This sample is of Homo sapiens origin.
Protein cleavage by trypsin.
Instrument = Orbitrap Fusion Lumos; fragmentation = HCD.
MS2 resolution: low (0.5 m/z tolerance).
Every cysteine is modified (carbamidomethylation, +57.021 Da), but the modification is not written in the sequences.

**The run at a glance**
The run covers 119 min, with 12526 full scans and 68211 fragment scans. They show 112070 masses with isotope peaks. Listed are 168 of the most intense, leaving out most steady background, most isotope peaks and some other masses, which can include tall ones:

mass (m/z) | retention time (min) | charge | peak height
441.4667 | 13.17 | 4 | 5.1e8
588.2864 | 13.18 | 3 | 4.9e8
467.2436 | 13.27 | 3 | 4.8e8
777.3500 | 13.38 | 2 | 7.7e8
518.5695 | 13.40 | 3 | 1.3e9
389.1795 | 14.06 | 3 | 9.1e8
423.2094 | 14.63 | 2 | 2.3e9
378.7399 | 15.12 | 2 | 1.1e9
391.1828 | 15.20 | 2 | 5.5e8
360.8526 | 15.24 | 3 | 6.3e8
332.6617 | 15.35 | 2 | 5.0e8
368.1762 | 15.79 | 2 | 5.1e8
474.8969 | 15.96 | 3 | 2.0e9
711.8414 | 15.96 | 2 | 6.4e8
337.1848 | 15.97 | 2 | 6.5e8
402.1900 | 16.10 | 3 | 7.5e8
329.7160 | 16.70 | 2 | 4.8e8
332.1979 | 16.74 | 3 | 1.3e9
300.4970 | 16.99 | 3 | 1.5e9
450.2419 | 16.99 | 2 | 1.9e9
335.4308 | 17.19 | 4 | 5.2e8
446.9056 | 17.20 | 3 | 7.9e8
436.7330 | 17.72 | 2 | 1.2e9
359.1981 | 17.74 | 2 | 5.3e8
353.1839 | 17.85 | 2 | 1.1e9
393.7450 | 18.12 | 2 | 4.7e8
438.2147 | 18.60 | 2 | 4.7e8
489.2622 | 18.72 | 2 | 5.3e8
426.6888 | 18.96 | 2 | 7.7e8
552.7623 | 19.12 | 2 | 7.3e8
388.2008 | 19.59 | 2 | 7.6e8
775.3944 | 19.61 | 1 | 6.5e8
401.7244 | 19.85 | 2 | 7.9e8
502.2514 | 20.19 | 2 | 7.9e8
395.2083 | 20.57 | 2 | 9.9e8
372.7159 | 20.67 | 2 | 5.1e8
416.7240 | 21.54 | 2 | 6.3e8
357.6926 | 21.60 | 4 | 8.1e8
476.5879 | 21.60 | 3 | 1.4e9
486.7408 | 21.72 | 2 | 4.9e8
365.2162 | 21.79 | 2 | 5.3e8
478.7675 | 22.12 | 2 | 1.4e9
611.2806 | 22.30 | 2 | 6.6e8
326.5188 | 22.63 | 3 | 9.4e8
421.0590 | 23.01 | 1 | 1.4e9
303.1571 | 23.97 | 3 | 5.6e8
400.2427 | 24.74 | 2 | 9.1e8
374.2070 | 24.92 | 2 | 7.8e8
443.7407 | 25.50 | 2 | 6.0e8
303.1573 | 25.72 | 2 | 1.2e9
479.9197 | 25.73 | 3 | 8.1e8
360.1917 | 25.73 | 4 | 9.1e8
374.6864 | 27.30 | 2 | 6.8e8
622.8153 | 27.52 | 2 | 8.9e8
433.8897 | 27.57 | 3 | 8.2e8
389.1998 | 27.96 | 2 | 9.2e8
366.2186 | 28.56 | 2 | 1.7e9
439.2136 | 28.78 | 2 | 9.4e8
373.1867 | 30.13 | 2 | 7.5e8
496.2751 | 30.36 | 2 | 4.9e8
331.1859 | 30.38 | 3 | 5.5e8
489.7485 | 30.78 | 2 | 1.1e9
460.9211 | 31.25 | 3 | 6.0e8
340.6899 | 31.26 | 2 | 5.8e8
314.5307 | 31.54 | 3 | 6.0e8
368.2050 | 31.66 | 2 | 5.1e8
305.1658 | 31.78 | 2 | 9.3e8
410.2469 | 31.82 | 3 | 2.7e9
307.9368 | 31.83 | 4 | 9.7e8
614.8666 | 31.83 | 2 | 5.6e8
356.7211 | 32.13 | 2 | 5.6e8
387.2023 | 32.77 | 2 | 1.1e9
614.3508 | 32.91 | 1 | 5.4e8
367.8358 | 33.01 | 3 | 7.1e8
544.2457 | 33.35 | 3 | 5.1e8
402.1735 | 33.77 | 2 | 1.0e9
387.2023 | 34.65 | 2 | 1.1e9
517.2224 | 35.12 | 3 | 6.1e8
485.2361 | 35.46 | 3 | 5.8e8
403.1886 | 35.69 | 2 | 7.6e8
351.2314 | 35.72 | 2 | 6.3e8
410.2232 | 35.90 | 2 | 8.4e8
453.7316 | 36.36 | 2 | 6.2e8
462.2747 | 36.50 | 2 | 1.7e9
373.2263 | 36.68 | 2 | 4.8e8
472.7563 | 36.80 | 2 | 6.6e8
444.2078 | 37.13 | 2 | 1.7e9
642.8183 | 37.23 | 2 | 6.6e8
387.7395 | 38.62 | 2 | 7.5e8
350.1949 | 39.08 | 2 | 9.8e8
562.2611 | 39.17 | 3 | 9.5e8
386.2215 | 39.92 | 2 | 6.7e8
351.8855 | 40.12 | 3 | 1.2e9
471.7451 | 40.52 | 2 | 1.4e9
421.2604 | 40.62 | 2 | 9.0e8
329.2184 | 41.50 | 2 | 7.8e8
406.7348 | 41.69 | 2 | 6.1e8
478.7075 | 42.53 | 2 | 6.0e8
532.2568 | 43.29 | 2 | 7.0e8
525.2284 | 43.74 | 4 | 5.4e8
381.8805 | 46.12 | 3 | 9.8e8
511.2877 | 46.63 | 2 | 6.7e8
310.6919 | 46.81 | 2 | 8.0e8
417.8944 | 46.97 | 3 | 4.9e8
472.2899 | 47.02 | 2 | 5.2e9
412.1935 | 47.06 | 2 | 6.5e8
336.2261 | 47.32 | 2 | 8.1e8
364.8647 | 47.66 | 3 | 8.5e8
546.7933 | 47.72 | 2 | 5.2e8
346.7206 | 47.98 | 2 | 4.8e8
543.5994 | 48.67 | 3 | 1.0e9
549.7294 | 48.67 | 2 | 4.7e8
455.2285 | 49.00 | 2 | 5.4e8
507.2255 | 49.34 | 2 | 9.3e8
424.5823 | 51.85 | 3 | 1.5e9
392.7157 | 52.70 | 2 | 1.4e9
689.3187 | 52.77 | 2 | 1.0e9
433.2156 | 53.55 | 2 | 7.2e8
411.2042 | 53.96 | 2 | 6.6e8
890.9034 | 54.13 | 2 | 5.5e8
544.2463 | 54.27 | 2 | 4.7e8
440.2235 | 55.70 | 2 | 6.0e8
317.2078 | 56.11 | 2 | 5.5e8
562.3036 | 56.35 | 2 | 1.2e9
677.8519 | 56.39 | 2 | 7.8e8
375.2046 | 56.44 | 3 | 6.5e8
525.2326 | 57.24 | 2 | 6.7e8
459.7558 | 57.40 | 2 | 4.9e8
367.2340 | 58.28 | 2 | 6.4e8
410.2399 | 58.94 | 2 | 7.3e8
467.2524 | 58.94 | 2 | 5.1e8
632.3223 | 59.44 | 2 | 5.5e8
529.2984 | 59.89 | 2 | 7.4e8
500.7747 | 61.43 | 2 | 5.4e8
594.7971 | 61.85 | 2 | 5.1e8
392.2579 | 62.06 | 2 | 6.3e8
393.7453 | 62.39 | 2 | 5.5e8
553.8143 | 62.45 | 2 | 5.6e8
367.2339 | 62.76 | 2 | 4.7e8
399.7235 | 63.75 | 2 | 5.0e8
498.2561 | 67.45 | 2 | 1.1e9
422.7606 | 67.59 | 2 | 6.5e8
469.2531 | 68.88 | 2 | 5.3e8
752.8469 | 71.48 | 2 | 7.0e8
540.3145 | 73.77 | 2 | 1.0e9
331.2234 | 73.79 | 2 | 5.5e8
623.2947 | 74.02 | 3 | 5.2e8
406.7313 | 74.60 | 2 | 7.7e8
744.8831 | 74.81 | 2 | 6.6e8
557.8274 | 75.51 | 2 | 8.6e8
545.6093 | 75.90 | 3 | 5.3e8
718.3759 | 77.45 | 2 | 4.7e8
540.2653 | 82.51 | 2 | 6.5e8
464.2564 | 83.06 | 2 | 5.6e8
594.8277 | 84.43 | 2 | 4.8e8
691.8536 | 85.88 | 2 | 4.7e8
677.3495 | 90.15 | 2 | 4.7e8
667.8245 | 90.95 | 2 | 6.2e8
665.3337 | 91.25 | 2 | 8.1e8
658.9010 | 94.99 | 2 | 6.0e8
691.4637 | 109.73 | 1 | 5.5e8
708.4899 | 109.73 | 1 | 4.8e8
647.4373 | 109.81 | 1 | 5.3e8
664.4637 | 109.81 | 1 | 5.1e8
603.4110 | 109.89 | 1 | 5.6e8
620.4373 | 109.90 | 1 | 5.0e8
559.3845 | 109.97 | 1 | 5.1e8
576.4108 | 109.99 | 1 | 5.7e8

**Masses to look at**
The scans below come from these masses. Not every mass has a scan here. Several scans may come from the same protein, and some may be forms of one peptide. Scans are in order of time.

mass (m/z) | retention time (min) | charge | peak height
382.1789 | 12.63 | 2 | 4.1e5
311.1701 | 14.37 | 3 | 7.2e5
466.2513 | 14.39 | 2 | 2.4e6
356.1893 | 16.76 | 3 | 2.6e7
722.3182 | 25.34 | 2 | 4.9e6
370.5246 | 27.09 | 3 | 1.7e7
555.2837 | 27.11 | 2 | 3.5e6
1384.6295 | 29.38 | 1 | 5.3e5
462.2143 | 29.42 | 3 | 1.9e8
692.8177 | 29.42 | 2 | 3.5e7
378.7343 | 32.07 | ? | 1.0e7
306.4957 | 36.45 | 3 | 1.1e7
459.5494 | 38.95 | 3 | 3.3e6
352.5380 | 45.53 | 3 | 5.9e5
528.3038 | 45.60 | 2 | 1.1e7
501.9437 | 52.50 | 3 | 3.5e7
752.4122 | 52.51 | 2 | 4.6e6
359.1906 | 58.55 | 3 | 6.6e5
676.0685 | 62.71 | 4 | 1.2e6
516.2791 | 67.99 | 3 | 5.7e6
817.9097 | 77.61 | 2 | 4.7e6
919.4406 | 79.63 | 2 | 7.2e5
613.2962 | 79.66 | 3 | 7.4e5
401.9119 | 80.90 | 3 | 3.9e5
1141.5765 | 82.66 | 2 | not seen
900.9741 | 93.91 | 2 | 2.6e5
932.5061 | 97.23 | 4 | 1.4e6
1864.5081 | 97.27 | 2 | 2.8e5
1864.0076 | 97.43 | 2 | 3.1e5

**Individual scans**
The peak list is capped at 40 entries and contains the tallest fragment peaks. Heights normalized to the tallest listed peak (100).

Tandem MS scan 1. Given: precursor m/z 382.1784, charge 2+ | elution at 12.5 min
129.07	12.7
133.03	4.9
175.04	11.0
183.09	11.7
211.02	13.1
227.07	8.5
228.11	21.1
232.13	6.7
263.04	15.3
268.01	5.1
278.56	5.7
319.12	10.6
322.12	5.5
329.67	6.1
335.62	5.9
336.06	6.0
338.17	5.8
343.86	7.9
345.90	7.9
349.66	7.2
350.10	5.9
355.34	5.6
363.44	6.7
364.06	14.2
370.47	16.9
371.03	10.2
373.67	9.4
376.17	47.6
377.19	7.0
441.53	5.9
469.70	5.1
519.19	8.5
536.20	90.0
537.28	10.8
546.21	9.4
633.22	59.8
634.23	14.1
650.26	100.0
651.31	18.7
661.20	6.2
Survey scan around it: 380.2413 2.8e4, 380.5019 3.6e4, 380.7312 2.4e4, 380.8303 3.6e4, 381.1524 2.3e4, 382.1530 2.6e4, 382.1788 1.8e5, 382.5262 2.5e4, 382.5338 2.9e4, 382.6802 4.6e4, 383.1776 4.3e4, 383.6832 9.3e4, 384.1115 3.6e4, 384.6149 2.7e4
Annotated peaks:
  175.04 y(1) +R
  232.13 y(2) +G
  319.12 y(3) +S
  376.17 y(4) +G
  536.20 y(5) +C
  650.26 y(6) +N
  228.11 b(2) +IN
  519.19 y(5)-NH3
  633.22 y(6)-NH3
  211.02 b(2)-NH3
  371.03 b(3)-NH3
  377.19 y(4) iso1
  537.28 y(5) iso1
  634.23 y(6)-NH3 iso1
  651.31 y(6) iso1
Proposed sequence: INCGSGR (prob. 99%)
Source protein: RNA-binding protein 12B (RBM12B, Q8IXT5)

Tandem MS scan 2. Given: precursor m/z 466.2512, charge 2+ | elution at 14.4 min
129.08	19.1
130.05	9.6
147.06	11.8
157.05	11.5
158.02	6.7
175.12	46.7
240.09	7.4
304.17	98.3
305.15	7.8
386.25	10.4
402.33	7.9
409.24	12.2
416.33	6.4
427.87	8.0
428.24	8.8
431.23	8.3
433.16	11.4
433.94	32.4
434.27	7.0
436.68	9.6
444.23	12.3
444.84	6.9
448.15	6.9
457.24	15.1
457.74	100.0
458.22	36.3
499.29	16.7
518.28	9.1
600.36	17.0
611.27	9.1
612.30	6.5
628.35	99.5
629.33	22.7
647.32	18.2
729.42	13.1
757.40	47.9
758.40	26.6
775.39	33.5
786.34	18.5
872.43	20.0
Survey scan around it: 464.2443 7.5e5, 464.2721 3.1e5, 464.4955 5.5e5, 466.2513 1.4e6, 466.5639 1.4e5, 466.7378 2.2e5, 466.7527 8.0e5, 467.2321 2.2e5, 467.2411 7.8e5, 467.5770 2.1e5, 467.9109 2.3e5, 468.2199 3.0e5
Annotated peaks:
  175.12 y(1) +R
  304.17 y(2) +E
  433.16 y(3) +E
  647.32 y(5) +TI
  775.39 y(6) +Q
  386.25 b(3) +RQT
  499.29 b(4) +I
  628.35 b(5) +E
  757.40 b(6) +E
  157.05 y(1)-H2O
  611.27 b(5)-NH3
  129.08 a(1)
  600.36 a(5)
  729.42 a(6)
  457.24 parent-H2O++
  458.22 parent-NH3++
Proposed sequence: RQTIEER (prob. 99%)
Source protein: Eukaryotic translation initiation factor 3 subunit A (EIF3A, Q14152)

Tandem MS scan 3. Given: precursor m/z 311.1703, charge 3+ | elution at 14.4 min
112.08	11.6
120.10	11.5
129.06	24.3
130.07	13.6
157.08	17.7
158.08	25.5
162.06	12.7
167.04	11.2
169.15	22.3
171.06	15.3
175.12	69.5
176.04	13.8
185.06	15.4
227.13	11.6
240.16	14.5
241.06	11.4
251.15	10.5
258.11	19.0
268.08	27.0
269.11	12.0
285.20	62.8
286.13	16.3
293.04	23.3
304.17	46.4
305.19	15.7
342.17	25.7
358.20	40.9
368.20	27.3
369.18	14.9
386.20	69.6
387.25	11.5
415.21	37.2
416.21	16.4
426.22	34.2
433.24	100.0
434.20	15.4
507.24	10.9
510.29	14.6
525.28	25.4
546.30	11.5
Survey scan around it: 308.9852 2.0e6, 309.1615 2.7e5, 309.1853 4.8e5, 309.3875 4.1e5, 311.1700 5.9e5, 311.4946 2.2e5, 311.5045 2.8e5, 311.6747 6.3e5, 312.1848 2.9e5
The same neutral mass as scan 2, at another charge and at about the same time. Recurring here: scan 2's b(3), y(1), y(2) and y(3).
Annotated peaks:
  175.12 y(1) +R
  304.17 y(2) +E
  433.24 y(3) +E
  546.30 y(4) +I
  285.20 b(2) +RQ
  386.20 b(3) +T
  157.08 y(1)-H2O
  158.08 y(1)-NH3
  415.21 y(3)-H2O
  368.20 b(3)-H2O
  358.20 a(3)
  387.25 b(3) iso1
  434.20 y(3) iso1
Proposed sequence: RQTIEER (prob. 99%)
Source protein: Eukaryotic translation initiation factor 3 subunit A (EIF3A, Q14152)

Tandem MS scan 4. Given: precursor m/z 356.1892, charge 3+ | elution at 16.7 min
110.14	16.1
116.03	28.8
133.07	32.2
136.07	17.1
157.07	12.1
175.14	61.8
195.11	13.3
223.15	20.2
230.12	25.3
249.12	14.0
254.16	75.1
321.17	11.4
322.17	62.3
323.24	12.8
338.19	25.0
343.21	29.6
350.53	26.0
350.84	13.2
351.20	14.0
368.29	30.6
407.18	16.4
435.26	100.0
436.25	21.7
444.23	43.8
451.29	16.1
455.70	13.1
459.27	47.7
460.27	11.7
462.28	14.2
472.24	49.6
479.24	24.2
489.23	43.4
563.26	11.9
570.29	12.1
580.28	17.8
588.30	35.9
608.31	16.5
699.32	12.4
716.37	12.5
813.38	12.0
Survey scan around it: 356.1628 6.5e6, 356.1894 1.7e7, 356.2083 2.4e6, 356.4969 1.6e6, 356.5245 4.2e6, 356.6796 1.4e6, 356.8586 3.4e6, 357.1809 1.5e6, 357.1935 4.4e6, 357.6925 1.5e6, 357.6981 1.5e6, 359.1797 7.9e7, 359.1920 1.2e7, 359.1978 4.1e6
Annotated peaks:
  175.14 y(1) +R
  322.17 y(2) +F
  459.27 y(3) +H
  230.12 y(3)++
  588.30 y(4) +E
  716.37 y(5) +Q
  813.38 y(6) +P
  407.18 y(6)++
  455.70 y(7)++ +P
  254.16 b(2) +RP
  351.20 b(3) +P
  479.24 b(4) +Q
  608.31 b(5) +E
  157.07 y(1)-H2O
  570.29 y(4)-H2O
  699.32 y(5)-NH3
  462.28 b(4)-NH3
  350.53 parent-H2O+++
  110.14 imm. H
  460.27 y(3) iso1
Proposed sequence: RPPQEHFR (prob. 99%)
Source protein: RNA-binding protein 12B (RBM12B, Q8IXT5)

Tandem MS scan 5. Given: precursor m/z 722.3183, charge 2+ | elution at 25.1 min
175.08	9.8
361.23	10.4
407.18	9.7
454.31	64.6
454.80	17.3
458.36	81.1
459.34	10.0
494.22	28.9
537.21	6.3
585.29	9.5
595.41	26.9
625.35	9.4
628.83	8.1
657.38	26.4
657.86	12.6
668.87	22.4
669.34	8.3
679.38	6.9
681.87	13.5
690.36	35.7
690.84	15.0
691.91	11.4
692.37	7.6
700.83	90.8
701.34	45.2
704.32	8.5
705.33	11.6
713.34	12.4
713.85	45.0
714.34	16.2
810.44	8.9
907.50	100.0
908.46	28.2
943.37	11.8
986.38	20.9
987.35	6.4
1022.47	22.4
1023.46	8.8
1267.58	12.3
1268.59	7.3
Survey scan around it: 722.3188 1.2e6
Annotated peaks:
  175.08 y(1) +R
  361.23 y(3) +SV
  458.36 y(4) +P
  595.41 y(5) +H
  810.44 y(8) +SGA
  907.50 y(9) +P
  454.31 y(9)++
  1022.47 y(10) +D
  585.29 y(11)++ +M[+15.9949]
  628.83 y(12)++ +S
  657.38 y(13)++ +G
  537.21 b(5)
  986.38 b(10)
  705.33 y(7)-H2O
  713.34 parent-H2O++
  459.34 y(4) iso1
  908.46 y(9) iso1
  987.35 b(10) iso1
  1023.46 y(10) iso1
Proposed sequence: [+43.0058]-SGSM[+15.9949]DPSGAHPSVR (prob. 80%)
Source protein: KH domain-containing, RNA-binding, signal transduction-associated protein 1 (KHDRBS1, Q07666), if the peptide is right

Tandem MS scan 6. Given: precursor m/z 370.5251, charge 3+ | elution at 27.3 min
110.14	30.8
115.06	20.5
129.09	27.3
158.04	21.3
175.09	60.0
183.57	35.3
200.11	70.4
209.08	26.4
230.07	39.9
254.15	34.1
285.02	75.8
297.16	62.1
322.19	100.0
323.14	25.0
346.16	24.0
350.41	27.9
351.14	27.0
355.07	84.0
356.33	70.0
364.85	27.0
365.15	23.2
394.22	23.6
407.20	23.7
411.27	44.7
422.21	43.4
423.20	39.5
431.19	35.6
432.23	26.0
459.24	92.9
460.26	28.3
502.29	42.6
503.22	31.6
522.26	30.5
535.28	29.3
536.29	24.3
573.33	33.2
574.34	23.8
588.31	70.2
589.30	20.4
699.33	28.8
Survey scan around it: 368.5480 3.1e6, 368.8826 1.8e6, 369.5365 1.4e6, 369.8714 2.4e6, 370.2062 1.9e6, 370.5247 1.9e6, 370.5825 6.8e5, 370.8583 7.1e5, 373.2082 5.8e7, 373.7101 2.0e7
Compared with scan 4, the neutral mass is about 43.01 Da heavier. The peaks in common include scan 4's y(1), y(2), y(3), y(3)++, y(4) and y(6)++. Moved by the same mass: that scan's b(2) to 297.16, b(3) to 394.22, b(4) to 522.26.
Annotated peaks:
  175.09 y(1) +R
  322.19 y(2) +F
  459.24 y(3) +H
  230.07 y(3)++
  588.31 y(4) +E
  407.20 y(6)++ +PQ
  200.11 b(1) +[+43.0058]-R
  297.16 b(2) +P
  394.22 b(3) +P
  522.26 b(4) +Q
  158.04 y(1)-NH3
  699.33 y(5)-NH3
  364.85 parent-H2O+++
  110.14 imm. H
  460.26 y(3) iso1
  589.30 y(4) iso1
Proposed sequence: [+43.0058]-RPPQEHFR (prob. 85%)
Source protein: RNA-binding protein 12B (RBM12B, Q8IXT5)

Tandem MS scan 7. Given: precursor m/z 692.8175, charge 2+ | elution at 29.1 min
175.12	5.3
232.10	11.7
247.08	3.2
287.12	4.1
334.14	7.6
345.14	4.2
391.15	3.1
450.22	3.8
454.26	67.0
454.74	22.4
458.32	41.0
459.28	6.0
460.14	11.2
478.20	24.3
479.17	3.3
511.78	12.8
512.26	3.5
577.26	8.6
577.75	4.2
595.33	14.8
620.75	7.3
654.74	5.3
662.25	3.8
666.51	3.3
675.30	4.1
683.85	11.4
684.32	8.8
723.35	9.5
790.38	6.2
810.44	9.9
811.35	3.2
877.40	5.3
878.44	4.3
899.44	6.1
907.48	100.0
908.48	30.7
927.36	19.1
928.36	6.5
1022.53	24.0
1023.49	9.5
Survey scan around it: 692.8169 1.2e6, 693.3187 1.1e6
Annotated peaks:
  175.12 y(1) +R
  458.32 y(4) +PSV
  595.33 y(5) +H
  666.51 y(6) +A
  723.35 y(7) +G
  810.44 y(8) +S
  907.48 y(9) +P
  454.26 y(9)++
  1022.53 y(10) +D
  511.78 y(10)++
  620.75 y(12)++ +SM
  232.10 b(3) +SGS
  478.20 b(5) +MD
  662.25 b(7) +PS
  790.38 b(9) +GA
  927.36 b(10) +H
  345.14 b(4)-H2O
  460.14 b(5)-H2O
  450.22 a(5)
  899.44 a(10)
  577.26 y(11)++ or y(5)-H2O
  683.85 parent-H2O++
  459.28 y(4) iso1
  479.17 b(5) iso1
  811.35 y(8) iso1
  908.48 y(9) iso1
  928.36 b(10) iso1
  1023.49 y(10) iso1
Proposed sequence: SGSMDPSGAHPSVR (prob. 99%)
Source protein: KH domain-containing, RNA-binding, signal transduction-associated protein 1 (KHDRBS1, Q07666)

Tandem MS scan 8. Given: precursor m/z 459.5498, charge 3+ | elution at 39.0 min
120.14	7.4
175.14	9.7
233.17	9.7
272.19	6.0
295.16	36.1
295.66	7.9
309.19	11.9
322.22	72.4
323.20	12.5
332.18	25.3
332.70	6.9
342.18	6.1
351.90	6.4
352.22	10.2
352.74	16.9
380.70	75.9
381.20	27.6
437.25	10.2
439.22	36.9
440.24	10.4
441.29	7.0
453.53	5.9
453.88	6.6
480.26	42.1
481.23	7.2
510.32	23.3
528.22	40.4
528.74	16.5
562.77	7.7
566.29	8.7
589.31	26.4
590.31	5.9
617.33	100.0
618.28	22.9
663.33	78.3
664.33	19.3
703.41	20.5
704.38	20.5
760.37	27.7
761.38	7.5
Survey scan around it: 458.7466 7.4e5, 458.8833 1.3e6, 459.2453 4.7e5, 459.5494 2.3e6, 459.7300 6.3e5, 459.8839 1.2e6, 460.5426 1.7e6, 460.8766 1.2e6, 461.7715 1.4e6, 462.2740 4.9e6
Annotated peaks:
  175.14 y(1) +R
  322.22 y(2) +F
  437.25 y(3) +D
  566.29 y(4) +E
  663.33 y(5) +P
  332.18 y(5)++
  760.37 y(6) +P
  380.70 y(6)++
  352.22 y(8)+++ +RH
  480.26 b(4)
  617.33 b(5) +H
  309.19 b(5)++
  528.22 b(9)++
  352.74 b(9)+++
  453.88 parent-H2O+++
  120.14 imm. F
  481.23 b(4) iso1
  618.28 b(5) iso1
  664.33 y(5) iso1
  761.38 y(6) iso1
Proposed sequence: [-17.0265]-QPDRHPPEDFR (prob. 99%)
Source protein: RNA-binding protein 12B (RBM12B, Q8IXT5)

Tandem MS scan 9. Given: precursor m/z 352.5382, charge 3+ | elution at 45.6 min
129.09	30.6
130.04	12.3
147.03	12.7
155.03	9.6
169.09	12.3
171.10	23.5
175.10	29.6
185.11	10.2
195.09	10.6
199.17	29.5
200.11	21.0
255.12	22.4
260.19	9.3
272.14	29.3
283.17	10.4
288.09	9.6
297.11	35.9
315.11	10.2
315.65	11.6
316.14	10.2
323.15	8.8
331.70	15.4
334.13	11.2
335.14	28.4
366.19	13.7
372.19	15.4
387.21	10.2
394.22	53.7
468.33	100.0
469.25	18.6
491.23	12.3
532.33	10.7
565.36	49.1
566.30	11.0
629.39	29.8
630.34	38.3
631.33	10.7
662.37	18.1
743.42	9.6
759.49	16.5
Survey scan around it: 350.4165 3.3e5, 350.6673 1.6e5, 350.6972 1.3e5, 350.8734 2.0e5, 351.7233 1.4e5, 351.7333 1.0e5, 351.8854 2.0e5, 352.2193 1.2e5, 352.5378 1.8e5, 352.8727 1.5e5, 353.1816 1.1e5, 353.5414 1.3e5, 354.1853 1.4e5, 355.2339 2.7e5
Annotated peaks:
  175.10 y(1) +R
  272.14 y(2) +P
  468.33 y(4) +PV
  565.36 y(5) +P
  283.17 y(5)++
  662.37 y(6) +P
  331.70 y(6)++
  759.49 y(7) +P
  129.09 b(2) +GA
  297.11 b(4) +AP
  394.22 b(5) +P
  491.23 b(6) +P
  255.12 y(2)-NH3
  469.25 y(4) iso1
  566.30 y(5) iso1
Proposed sequence: GAAPPPPPVPR (prob. 99%)
Source protein: KH domain-containing, RNA-binding, signal transduction-associated protein 1 (KHDRBS1, Q07666)

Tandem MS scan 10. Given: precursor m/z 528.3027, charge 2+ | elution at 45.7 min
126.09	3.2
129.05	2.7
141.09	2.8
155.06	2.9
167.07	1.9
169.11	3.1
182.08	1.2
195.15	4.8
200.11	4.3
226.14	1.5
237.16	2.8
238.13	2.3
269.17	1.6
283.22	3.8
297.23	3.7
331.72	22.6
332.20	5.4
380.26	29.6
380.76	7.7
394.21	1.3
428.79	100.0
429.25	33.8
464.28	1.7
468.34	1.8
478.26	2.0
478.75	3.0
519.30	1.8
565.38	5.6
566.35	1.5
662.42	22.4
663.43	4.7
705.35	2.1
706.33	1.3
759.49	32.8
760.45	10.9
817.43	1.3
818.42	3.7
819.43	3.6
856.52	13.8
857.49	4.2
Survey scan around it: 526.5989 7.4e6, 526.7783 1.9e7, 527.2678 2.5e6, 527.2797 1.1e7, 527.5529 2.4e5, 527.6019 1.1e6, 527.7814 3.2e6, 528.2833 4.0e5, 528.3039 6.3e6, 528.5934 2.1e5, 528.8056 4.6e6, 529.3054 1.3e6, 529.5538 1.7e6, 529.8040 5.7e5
The same neutral mass as scan 9, in a different charge state and at about the same time. The peaks in common include that scan's b(4), b(5), y(4), y(5), y(5)++, y(6), y(6)++ and y(7).
Annotated peaks:
  468.34 y(4)
  565.38 y(5) +P
  283.22 y(5)++
  662.42 y(6) +P
  331.72 y(6)++
  759.49 y(7) +P
  380.26 y(7)++
  856.52 y(8) +P
  428.79 y(8)++
  129.05 b(2) +GA
  200.11 b(3) +A
  297.23 b(4) +P
  394.21 b(5) +P
  182.08 b(3)-H2O
  566.35 y(5) iso1
  663.43 y(6) iso1
  760.45 y(7) iso1
  857.49 y(8) iso1
Proposed sequence: GAAPPPPPVPR (prob. 99%)
Source protein: KH domain-containing, RNA-binding, signal transduction-associated protein 1 (KHDRBS1, Q07666)

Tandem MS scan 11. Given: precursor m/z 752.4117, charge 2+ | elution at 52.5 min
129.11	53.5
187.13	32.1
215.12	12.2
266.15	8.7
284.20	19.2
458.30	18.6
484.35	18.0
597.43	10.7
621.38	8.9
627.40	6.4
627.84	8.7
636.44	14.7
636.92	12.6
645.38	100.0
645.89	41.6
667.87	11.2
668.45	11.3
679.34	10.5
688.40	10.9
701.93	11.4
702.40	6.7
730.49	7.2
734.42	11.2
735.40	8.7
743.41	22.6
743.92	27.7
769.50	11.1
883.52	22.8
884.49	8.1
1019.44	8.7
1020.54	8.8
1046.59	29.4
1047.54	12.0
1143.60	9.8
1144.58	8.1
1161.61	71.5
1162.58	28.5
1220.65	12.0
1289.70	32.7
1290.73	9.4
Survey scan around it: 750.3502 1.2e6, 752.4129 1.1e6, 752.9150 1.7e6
Annotated peaks:
  284.20 y(2) +HK
  484.35 y(4) +SL
  597.43 y(5) +L
  668.45 y(6) +A
  769.50 y(7) +T
  883.52 y(8) +N
  1046.59 y(9) +Y
  1161.61 y(10) +D
  1289.70 y(11) +K
  645.38 y(11)++
  701.93 y(12)++ +L
  215.12 b(2) +TL
  458.30 b(4) +KD
  621.38 b(5) +Y
  735.40 b(6) +N
  1020.54 b(9) +TAL
  1220.65 b(11) +SL
  679.34 b(12)++ +H
  129.11 y(1)-H2O
  266.15 y(2)-H2O
  1143.60 y(10)-H2O
  636.44 y(11)-H2O++
  187.13 a(2)
  743.41 parent-H2O++
  884.49 y(8) iso1
  1047.54 y(9) iso1
  1162.58 y(10) iso1
  1290.73 y(11) iso1
Proposed sequence: TLKDYNTALSLHK (prob. 99%)
Source protein: RNA-binding protein 12B (RBM12B, Q8IXT5)

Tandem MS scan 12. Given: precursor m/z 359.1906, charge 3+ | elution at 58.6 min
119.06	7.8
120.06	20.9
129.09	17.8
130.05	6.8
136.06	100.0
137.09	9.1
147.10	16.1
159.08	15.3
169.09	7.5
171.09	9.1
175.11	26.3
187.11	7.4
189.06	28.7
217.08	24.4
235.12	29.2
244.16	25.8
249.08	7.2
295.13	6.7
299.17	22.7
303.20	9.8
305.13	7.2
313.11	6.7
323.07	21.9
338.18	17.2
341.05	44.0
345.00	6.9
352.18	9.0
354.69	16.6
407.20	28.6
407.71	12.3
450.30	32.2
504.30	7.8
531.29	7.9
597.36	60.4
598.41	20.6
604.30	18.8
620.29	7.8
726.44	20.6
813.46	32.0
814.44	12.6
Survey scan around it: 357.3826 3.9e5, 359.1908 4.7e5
Annotated peaks:
  175.11 y(1) +R
  303.20 y(2) +K
  450.30 y(3) +F
  597.36 y(4) +F
  299.17 y(4)++
  726.44 y(5) +E
  813.46 y(6) +S
  407.20 y(6)++
  354.69 y(5)-H2O++
  235.12 a(2)
  120.06 imm. F
  136.06 imm. Y
  598.41 y(4) iso1
  814.44 y(6) iso1
Proposed sequence: YVSEFFKR (prob. 99%)
Source protein: Protein TASOR (TASOR, Q9UK61)

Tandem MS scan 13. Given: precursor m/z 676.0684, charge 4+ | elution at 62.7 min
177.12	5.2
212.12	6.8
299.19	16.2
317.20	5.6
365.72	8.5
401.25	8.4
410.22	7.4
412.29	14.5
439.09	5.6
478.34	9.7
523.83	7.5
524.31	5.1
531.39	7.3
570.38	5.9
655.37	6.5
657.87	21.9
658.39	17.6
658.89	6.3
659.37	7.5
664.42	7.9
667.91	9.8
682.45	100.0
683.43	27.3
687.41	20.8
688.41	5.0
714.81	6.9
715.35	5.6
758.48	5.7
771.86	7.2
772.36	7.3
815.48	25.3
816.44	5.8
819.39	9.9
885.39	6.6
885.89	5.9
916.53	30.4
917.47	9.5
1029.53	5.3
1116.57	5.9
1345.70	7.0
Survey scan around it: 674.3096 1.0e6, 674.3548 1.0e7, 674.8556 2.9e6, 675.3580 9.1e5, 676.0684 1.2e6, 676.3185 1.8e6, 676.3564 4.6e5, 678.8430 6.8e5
Annotated peaks:
  655.37 y(5)
  657.87 y(11)++
  439.09 y(11)+++
  771.86 y(13)++ +NN
  885.39 y(15)++ +NL
  819.39 b(7)
  410.22 b(7)++
  523.83 b(9)++ +IN
  365.72 b(6)-H2O++
  401.25 b(7)-H2O++
  1029.53 b(9)-NH3
Proposed sequence: [+43.0058]-HHNQSTAINLNNPESQSMHLETR (prob. 25%)
Source protein: Eukaryotic translation initiation factor 3 subunit A (EIF3A, Q14152), if the peptide is right

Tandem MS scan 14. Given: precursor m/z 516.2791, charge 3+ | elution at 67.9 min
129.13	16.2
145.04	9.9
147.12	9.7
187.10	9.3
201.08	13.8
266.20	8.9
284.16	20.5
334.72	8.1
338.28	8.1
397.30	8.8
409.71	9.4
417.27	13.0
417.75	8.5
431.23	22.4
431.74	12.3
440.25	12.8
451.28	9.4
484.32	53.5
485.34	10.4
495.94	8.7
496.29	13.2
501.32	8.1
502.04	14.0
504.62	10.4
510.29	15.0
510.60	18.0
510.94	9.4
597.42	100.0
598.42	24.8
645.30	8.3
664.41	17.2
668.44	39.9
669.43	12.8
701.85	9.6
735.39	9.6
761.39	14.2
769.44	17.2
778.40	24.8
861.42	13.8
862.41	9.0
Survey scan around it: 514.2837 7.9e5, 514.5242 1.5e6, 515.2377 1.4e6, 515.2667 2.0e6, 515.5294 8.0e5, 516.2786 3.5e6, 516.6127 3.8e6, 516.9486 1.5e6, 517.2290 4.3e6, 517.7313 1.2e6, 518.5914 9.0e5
Against scan 11, the neutral mass is about 43.01 Da heavier. Shared peaks include that scan's y(2), y(4), y(5), y(6), y(7), y(11)++ and y(12)++. Shifted by that mass: that scan's b(4) to 501.32, b(5) to 664.41, b(6) to 778.40.
Annotated peaks:
  147.12 y(1) +K
  284.16 y(2) +H
  397.30 y(3) +L
  484.32 y(4) +S
  597.42 y(5) +L
  668.44 y(6) +A
  334.72 y(6)++
  769.44 y(7) +T
  645.30 y(11)++
  701.85 y(12)++ +L
  145.04 b(1) +[+43.0058]-T
  501.32 b(4) +LKD
  664.41 b(5) +Y
  778.40 b(6) +N
  440.25 b(7)++ +T
  129.13 y(1)-H2O
  266.20 y(2)-H2O
  861.42 b(7)-H2O
  510.60 parent-H2O+++
  485.34 y(4) iso1
  598.42 y(5) iso1
  669.43 y(6) iso1
  862.41 b(7)-H2O iso1
Proposed sequence: [+43.0058]-TLKDYNTALSLHK (prob. 85%)
Source protein: RNA-binding protein 12B (RBM12B, Q8IXT5)

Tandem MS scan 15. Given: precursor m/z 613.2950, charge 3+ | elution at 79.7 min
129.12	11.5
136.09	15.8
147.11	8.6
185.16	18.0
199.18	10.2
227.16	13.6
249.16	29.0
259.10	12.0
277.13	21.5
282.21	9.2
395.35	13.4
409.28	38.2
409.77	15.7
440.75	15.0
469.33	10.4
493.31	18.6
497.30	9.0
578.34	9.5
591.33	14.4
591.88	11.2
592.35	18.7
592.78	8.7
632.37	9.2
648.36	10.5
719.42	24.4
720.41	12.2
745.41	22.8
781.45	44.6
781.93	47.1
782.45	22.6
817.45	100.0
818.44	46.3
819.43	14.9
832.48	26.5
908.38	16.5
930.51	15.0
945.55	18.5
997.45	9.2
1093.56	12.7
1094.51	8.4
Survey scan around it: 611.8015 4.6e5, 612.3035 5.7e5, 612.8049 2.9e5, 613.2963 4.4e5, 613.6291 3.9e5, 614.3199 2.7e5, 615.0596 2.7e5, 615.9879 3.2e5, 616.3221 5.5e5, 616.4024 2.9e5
Annotated peaks:
  147.11 y(1) +K
  591.33 y(5)
  720.41 y(6) +E
  817.45 y(7) +P
  409.28 y(7)++
  930.51 y(8) +L
  1093.56 y(9) +Y
  781.45 y(13)++
  277.13 b(2) +M[+15.9949]E
  745.41 b(6)
  908.38 b(7) +Y
  129.12 y(1)-H2O
  249.16 a(2)
  259.10 b(2)-H2O or y(2)-NH3
  136.09 imm. Y
  818.44 y(7) iso1
  1094.51 y(9) iso1
Proposed sequence: M[+15.9949]EPENKYLPELMAEK (prob. 99%)
Source protein: KH domain-containing, RNA-binding, signal transduction-associated protein 1 (KHDRBS1, Q07666)

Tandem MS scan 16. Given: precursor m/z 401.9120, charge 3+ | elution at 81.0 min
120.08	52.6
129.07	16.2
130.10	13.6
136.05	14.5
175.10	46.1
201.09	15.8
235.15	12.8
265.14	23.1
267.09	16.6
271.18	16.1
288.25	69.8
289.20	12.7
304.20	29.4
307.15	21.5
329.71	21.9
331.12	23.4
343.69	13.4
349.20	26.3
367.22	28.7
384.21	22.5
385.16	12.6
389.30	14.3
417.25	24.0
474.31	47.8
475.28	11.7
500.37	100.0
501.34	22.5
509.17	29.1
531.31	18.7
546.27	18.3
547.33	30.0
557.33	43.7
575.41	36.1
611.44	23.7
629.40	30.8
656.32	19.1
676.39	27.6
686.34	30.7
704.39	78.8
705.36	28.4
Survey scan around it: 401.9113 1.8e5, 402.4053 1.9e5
Annotated peaks:
  175.10 y(1) +R
  288.25 y(2) +L
  500.37 y(4) +VL
  629.40 y(5) +E
  304.20 b(2) +RF
  417.25 b(3) +L
  474.31 b(4) +G
  575.41 b(5) +T
  704.39 b(6) +E
  271.18 y(2)-NH3
  611.44 y(5)-H2O
  557.33 b(5)-H2O
  686.34 b(6)-H2O
  343.69 b(6)-H2O++
  389.30 a(3)
  120.08 imm. F
  475.28 b(4) iso1
  501.34 y(4) iso1
  705.36 b(6) iso1
Proposed sequence: RFLGTEVLLR (prob. 99%)
Source protein: RNA-binding protein 12B (RBM12B, Q8IXT5)

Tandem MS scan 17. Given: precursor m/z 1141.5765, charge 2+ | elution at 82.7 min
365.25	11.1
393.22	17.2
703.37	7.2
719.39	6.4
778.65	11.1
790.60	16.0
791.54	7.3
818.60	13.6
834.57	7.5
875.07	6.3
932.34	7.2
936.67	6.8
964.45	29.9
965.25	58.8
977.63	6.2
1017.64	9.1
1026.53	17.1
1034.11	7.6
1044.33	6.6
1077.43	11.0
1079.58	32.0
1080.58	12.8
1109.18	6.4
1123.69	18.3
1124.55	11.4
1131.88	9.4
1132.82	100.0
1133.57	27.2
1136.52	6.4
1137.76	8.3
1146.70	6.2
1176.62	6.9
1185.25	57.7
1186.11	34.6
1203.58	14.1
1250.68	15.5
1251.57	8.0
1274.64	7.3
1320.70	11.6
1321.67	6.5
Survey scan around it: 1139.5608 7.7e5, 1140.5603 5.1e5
Annotated peaks: -
Proposed sequence: not identified

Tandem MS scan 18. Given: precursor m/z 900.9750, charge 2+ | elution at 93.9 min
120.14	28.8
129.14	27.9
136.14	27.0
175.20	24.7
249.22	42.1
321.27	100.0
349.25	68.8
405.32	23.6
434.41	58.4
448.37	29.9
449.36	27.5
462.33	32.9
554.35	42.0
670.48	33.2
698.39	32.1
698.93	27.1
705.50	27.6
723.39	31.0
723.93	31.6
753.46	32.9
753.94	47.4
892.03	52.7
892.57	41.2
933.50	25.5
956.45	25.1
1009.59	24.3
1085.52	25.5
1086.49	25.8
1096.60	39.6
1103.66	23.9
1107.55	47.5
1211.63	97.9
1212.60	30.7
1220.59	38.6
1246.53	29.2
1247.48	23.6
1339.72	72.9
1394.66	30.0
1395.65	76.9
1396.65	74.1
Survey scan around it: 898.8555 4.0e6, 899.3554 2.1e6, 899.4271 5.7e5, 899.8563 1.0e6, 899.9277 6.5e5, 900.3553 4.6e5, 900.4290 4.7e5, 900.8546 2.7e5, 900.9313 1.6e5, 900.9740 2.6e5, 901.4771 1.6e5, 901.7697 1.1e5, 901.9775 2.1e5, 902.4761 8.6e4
Annotated peaks:
  321.27 y(3) +SSK
  434.41 y(4) +L
  1009.59 y(9)
  1096.60 y(10) +S
  1211.63 y(11) +D
  1339.72 y(12) +K
  670.48 y(12)++
  349.25 b(4)
  462.33 b(5) +I
  705.50 b(7) +KD
  1107.55 b(11)
  554.35 b(11)++
  1220.59 b(12) +L
  129.14 y(1)-H2O
  892.03 parent-H2O++
  120.14 imm. F
  1212.60 y(11) iso1
Proposed sequence: SGGFIKDSSVELFLSSK (prob. 99%)
Source protein: RNA-binding protein 12B (RBM12B, Q8IXT5)

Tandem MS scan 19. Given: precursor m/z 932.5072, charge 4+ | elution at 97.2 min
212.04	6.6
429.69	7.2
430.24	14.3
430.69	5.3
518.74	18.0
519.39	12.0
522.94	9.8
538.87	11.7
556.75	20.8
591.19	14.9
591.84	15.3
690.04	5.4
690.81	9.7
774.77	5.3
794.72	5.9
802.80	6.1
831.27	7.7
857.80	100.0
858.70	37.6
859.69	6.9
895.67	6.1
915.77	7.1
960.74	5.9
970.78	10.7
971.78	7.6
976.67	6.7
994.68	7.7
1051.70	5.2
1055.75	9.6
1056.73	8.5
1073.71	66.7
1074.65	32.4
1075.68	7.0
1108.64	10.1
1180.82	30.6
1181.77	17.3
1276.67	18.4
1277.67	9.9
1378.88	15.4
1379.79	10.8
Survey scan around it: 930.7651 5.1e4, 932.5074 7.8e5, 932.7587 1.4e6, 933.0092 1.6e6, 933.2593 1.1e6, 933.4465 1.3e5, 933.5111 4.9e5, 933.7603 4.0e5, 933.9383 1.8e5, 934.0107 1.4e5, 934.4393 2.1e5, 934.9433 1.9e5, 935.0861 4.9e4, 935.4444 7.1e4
Annotated peaks:
  857.80 y(9)
  429.69 y(9)++
  970.78 y(10) +L
  1180.82 y(12) +PL
  591.19 y(12)++
  1378.88 y(14) +PT
  690.04 y(14)++
  802.80 y(17)++ +GPA
  831.27 y(18)++ +G
  960.74 b(10)
  1073.71 b(11) +L
  1055.75 b(11)-H2O
  858.70 y(9) iso1
  971.78 y(10) iso1
  1074.65 b(11) iso1
  1181.77 y(12) iso1
  1379.79 y(14) iso1
Proposed sequence: ASPATQPPPLLPPSATGPDATVGGPAPTPLLPPSATASVK (prob. 60%)
Source protein: KH domain-containing, RNA-binding, signal transduction-associated protein 1 (KHDRBS1, Q07666), if the peptide is right

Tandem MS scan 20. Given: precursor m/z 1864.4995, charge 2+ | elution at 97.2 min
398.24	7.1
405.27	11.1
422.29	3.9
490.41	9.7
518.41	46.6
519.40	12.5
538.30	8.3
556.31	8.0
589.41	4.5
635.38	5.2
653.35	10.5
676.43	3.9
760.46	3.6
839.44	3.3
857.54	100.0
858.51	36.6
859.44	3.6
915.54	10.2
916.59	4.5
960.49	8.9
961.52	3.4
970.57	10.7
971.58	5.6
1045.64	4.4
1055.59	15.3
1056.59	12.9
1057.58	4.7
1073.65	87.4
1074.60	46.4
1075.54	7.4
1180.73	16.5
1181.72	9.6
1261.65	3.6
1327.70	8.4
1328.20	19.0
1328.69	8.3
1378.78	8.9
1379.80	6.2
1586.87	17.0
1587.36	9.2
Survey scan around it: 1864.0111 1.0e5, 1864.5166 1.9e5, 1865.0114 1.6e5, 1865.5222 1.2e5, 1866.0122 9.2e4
Annotated peaks:
  760.46 y(8)
  857.54 y(9) +P
  970.57 y(10) +L
  1180.73 y(12) +PL
  1378.78 y(14) +PT
  1328.20 y(29)++
  556.31 b(6)
  653.35 b(7) +P
  960.49 b(10) +PPL
  1073.65 b(11) +L
  839.44 y(9)-H2O
  538.30 b(6)-H2O
  635.38 b(7)-H2O
  1055.59 b(11)-H2O
  1045.64 a(11)
  858.51 y(9) iso1
  961.52 b(10) iso1
  971.58 y(10) iso1
  1074.60 b(11) iso1
  1181.72 y(12) iso1
  1379.80 y(14) iso1
Proposed sequence: ASPATQPPPLLPPSATGPDATVGGPAPTPLLPPSATASVK selected as M+1 (prob. 60%)
Source protein: KH domain-containing, RNA-binding, signal transduction-associated protein 1 (KHDRBS1, Q07666), if the peptide is right

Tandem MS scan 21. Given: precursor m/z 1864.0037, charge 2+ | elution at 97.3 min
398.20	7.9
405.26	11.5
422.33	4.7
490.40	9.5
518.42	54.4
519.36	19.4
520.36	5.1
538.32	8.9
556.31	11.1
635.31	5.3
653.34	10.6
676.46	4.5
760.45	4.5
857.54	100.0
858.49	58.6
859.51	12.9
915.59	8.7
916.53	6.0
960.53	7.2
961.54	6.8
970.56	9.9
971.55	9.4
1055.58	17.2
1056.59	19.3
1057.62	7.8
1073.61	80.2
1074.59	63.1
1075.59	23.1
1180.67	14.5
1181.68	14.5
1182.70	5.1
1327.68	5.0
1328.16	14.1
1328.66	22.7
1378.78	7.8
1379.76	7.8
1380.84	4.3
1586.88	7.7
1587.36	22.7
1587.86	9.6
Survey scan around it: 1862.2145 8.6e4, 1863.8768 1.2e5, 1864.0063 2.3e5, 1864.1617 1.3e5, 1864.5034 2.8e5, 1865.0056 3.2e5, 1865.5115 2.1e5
Annotated peaks:
  760.45 y(8)
  857.54 y(9) +P
  970.56 y(10) +L
  1180.67 y(12) +PL
  1378.78 y(14) +PT
  1328.16 y(29)++
  556.31 b(6)
  653.34 b(7) +P
  960.53 b(10) +PPL
  1073.61 b(11) +L
  1586.88 y(17)-NH3
  538.32 b(6)-H2O
  635.31 b(7)-H2O
  1055.58 b(11)-H2O
  1056.59 b(11)-NH3
  858.49 y(9) iso1
  1057.62 b(11)-NH3 iso1
  1074.59 b(11) iso1
  1379.76 y(14) iso1
Proposed sequence: ASPATQPPPLLPPSATGPDATVGGPAPTPLLPPSATASVK (prob. 60%)
Source protein: KH domain-containing, RNA-binding, signal transduction-associated protein 1 (KHDRBS1, Q07666), if the peptide is right

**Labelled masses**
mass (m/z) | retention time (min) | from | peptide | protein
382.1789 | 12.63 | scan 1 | INCGSGR | RBM12B
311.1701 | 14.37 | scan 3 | RQTIEER | EIF3A
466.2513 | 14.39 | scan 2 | RQTIEER | EIF3A
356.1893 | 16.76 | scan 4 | RPPQEHFR | RBM12B
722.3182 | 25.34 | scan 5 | [+43.0058]-SGSM[+15.9949]DPSGAHPSVR (uncertain) | KHDRBS1, if the peptide is right
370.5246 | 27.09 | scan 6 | [+43.0058]-RPPQEHFR | RBM12B
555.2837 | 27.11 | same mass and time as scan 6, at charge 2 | [+43.0058]-RPPQEHFR | RBM12B
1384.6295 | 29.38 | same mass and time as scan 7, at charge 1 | SGSMDPSGAHPSVR | KHDRBS1
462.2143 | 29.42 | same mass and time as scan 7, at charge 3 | SGSMDPSGAHPSVR | KHDRBS1
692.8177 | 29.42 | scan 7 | SGSMDPSGAHPSVR | KHDRBS1
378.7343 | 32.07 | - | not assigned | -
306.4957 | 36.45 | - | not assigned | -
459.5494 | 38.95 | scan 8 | [-17.0265]-QPDRHPPEDFR | RBM12B
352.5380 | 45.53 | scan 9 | GAAPPPPPVPR | KHDRBS1
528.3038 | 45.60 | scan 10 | GAAPPPPPVPR | KHDRBS1
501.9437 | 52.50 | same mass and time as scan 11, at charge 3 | TLKDYNTALSLHK | RBM12B
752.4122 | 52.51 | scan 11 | TLKDYNTALSLHK | RBM12B
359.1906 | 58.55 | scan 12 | YVSEFFKR | TASOR
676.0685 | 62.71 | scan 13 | [+43.0058]-HHNQSTAINLNNPESQSMHLETR (only a guess) | EIF3A, if the peptide is right
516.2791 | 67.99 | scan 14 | [+43.0058]-TLKDYNTALSLHK | RBM12B
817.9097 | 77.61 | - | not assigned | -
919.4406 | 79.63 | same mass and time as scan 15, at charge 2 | M[+15.9949]EPENKYLPELMAEK | KHDRBS1
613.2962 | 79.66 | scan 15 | M[+15.9949]EPENKYLPELMAEK | KHDRBS1
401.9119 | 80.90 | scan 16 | RFLGTEVLLR | RBM12B
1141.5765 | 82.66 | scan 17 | not assigned | -
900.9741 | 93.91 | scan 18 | SGGFIKDSSVELFLSSK | RBM12B
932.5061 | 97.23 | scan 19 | ASPATQPPPLLPPSATGPDATVGGPAPTPLLPPSATASVK (uncertain) | KHDRBS1, if the peptide is right
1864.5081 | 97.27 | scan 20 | ASPATQPPPLLPPSATGPDATVGGPAPTPLLPPSATASVK selected as M+1 (uncertain) | KHDRBS1, if the peptide is right
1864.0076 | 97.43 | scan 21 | ASPATQPPPLLPPSATGPDATVGGPAPTPLLPPSATASVK (uncertain) | KHDRBS1, if the peptide is right

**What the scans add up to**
- Scans 1, 4, 6, 8, 11, 14, 16 and 18: 6 peptides of RNA-binding protein 12B (RBM12B, Q8IXT5). These scans cover residues 60-76, 333-345, 464-473, 549-559, 725-732 and 917-923 of its 1001 residues.
- Scans 7, 9, 10 and 15: 3 peptides of KH domain-containing, RNA-binding, signal transduction-associated protein 1 (KHDRBS1, Q07666). These scans cover residues 18-31, 97-111 and 292-302 of its 443 residues. Scans 5, 19, 20 and 21 may belong here too.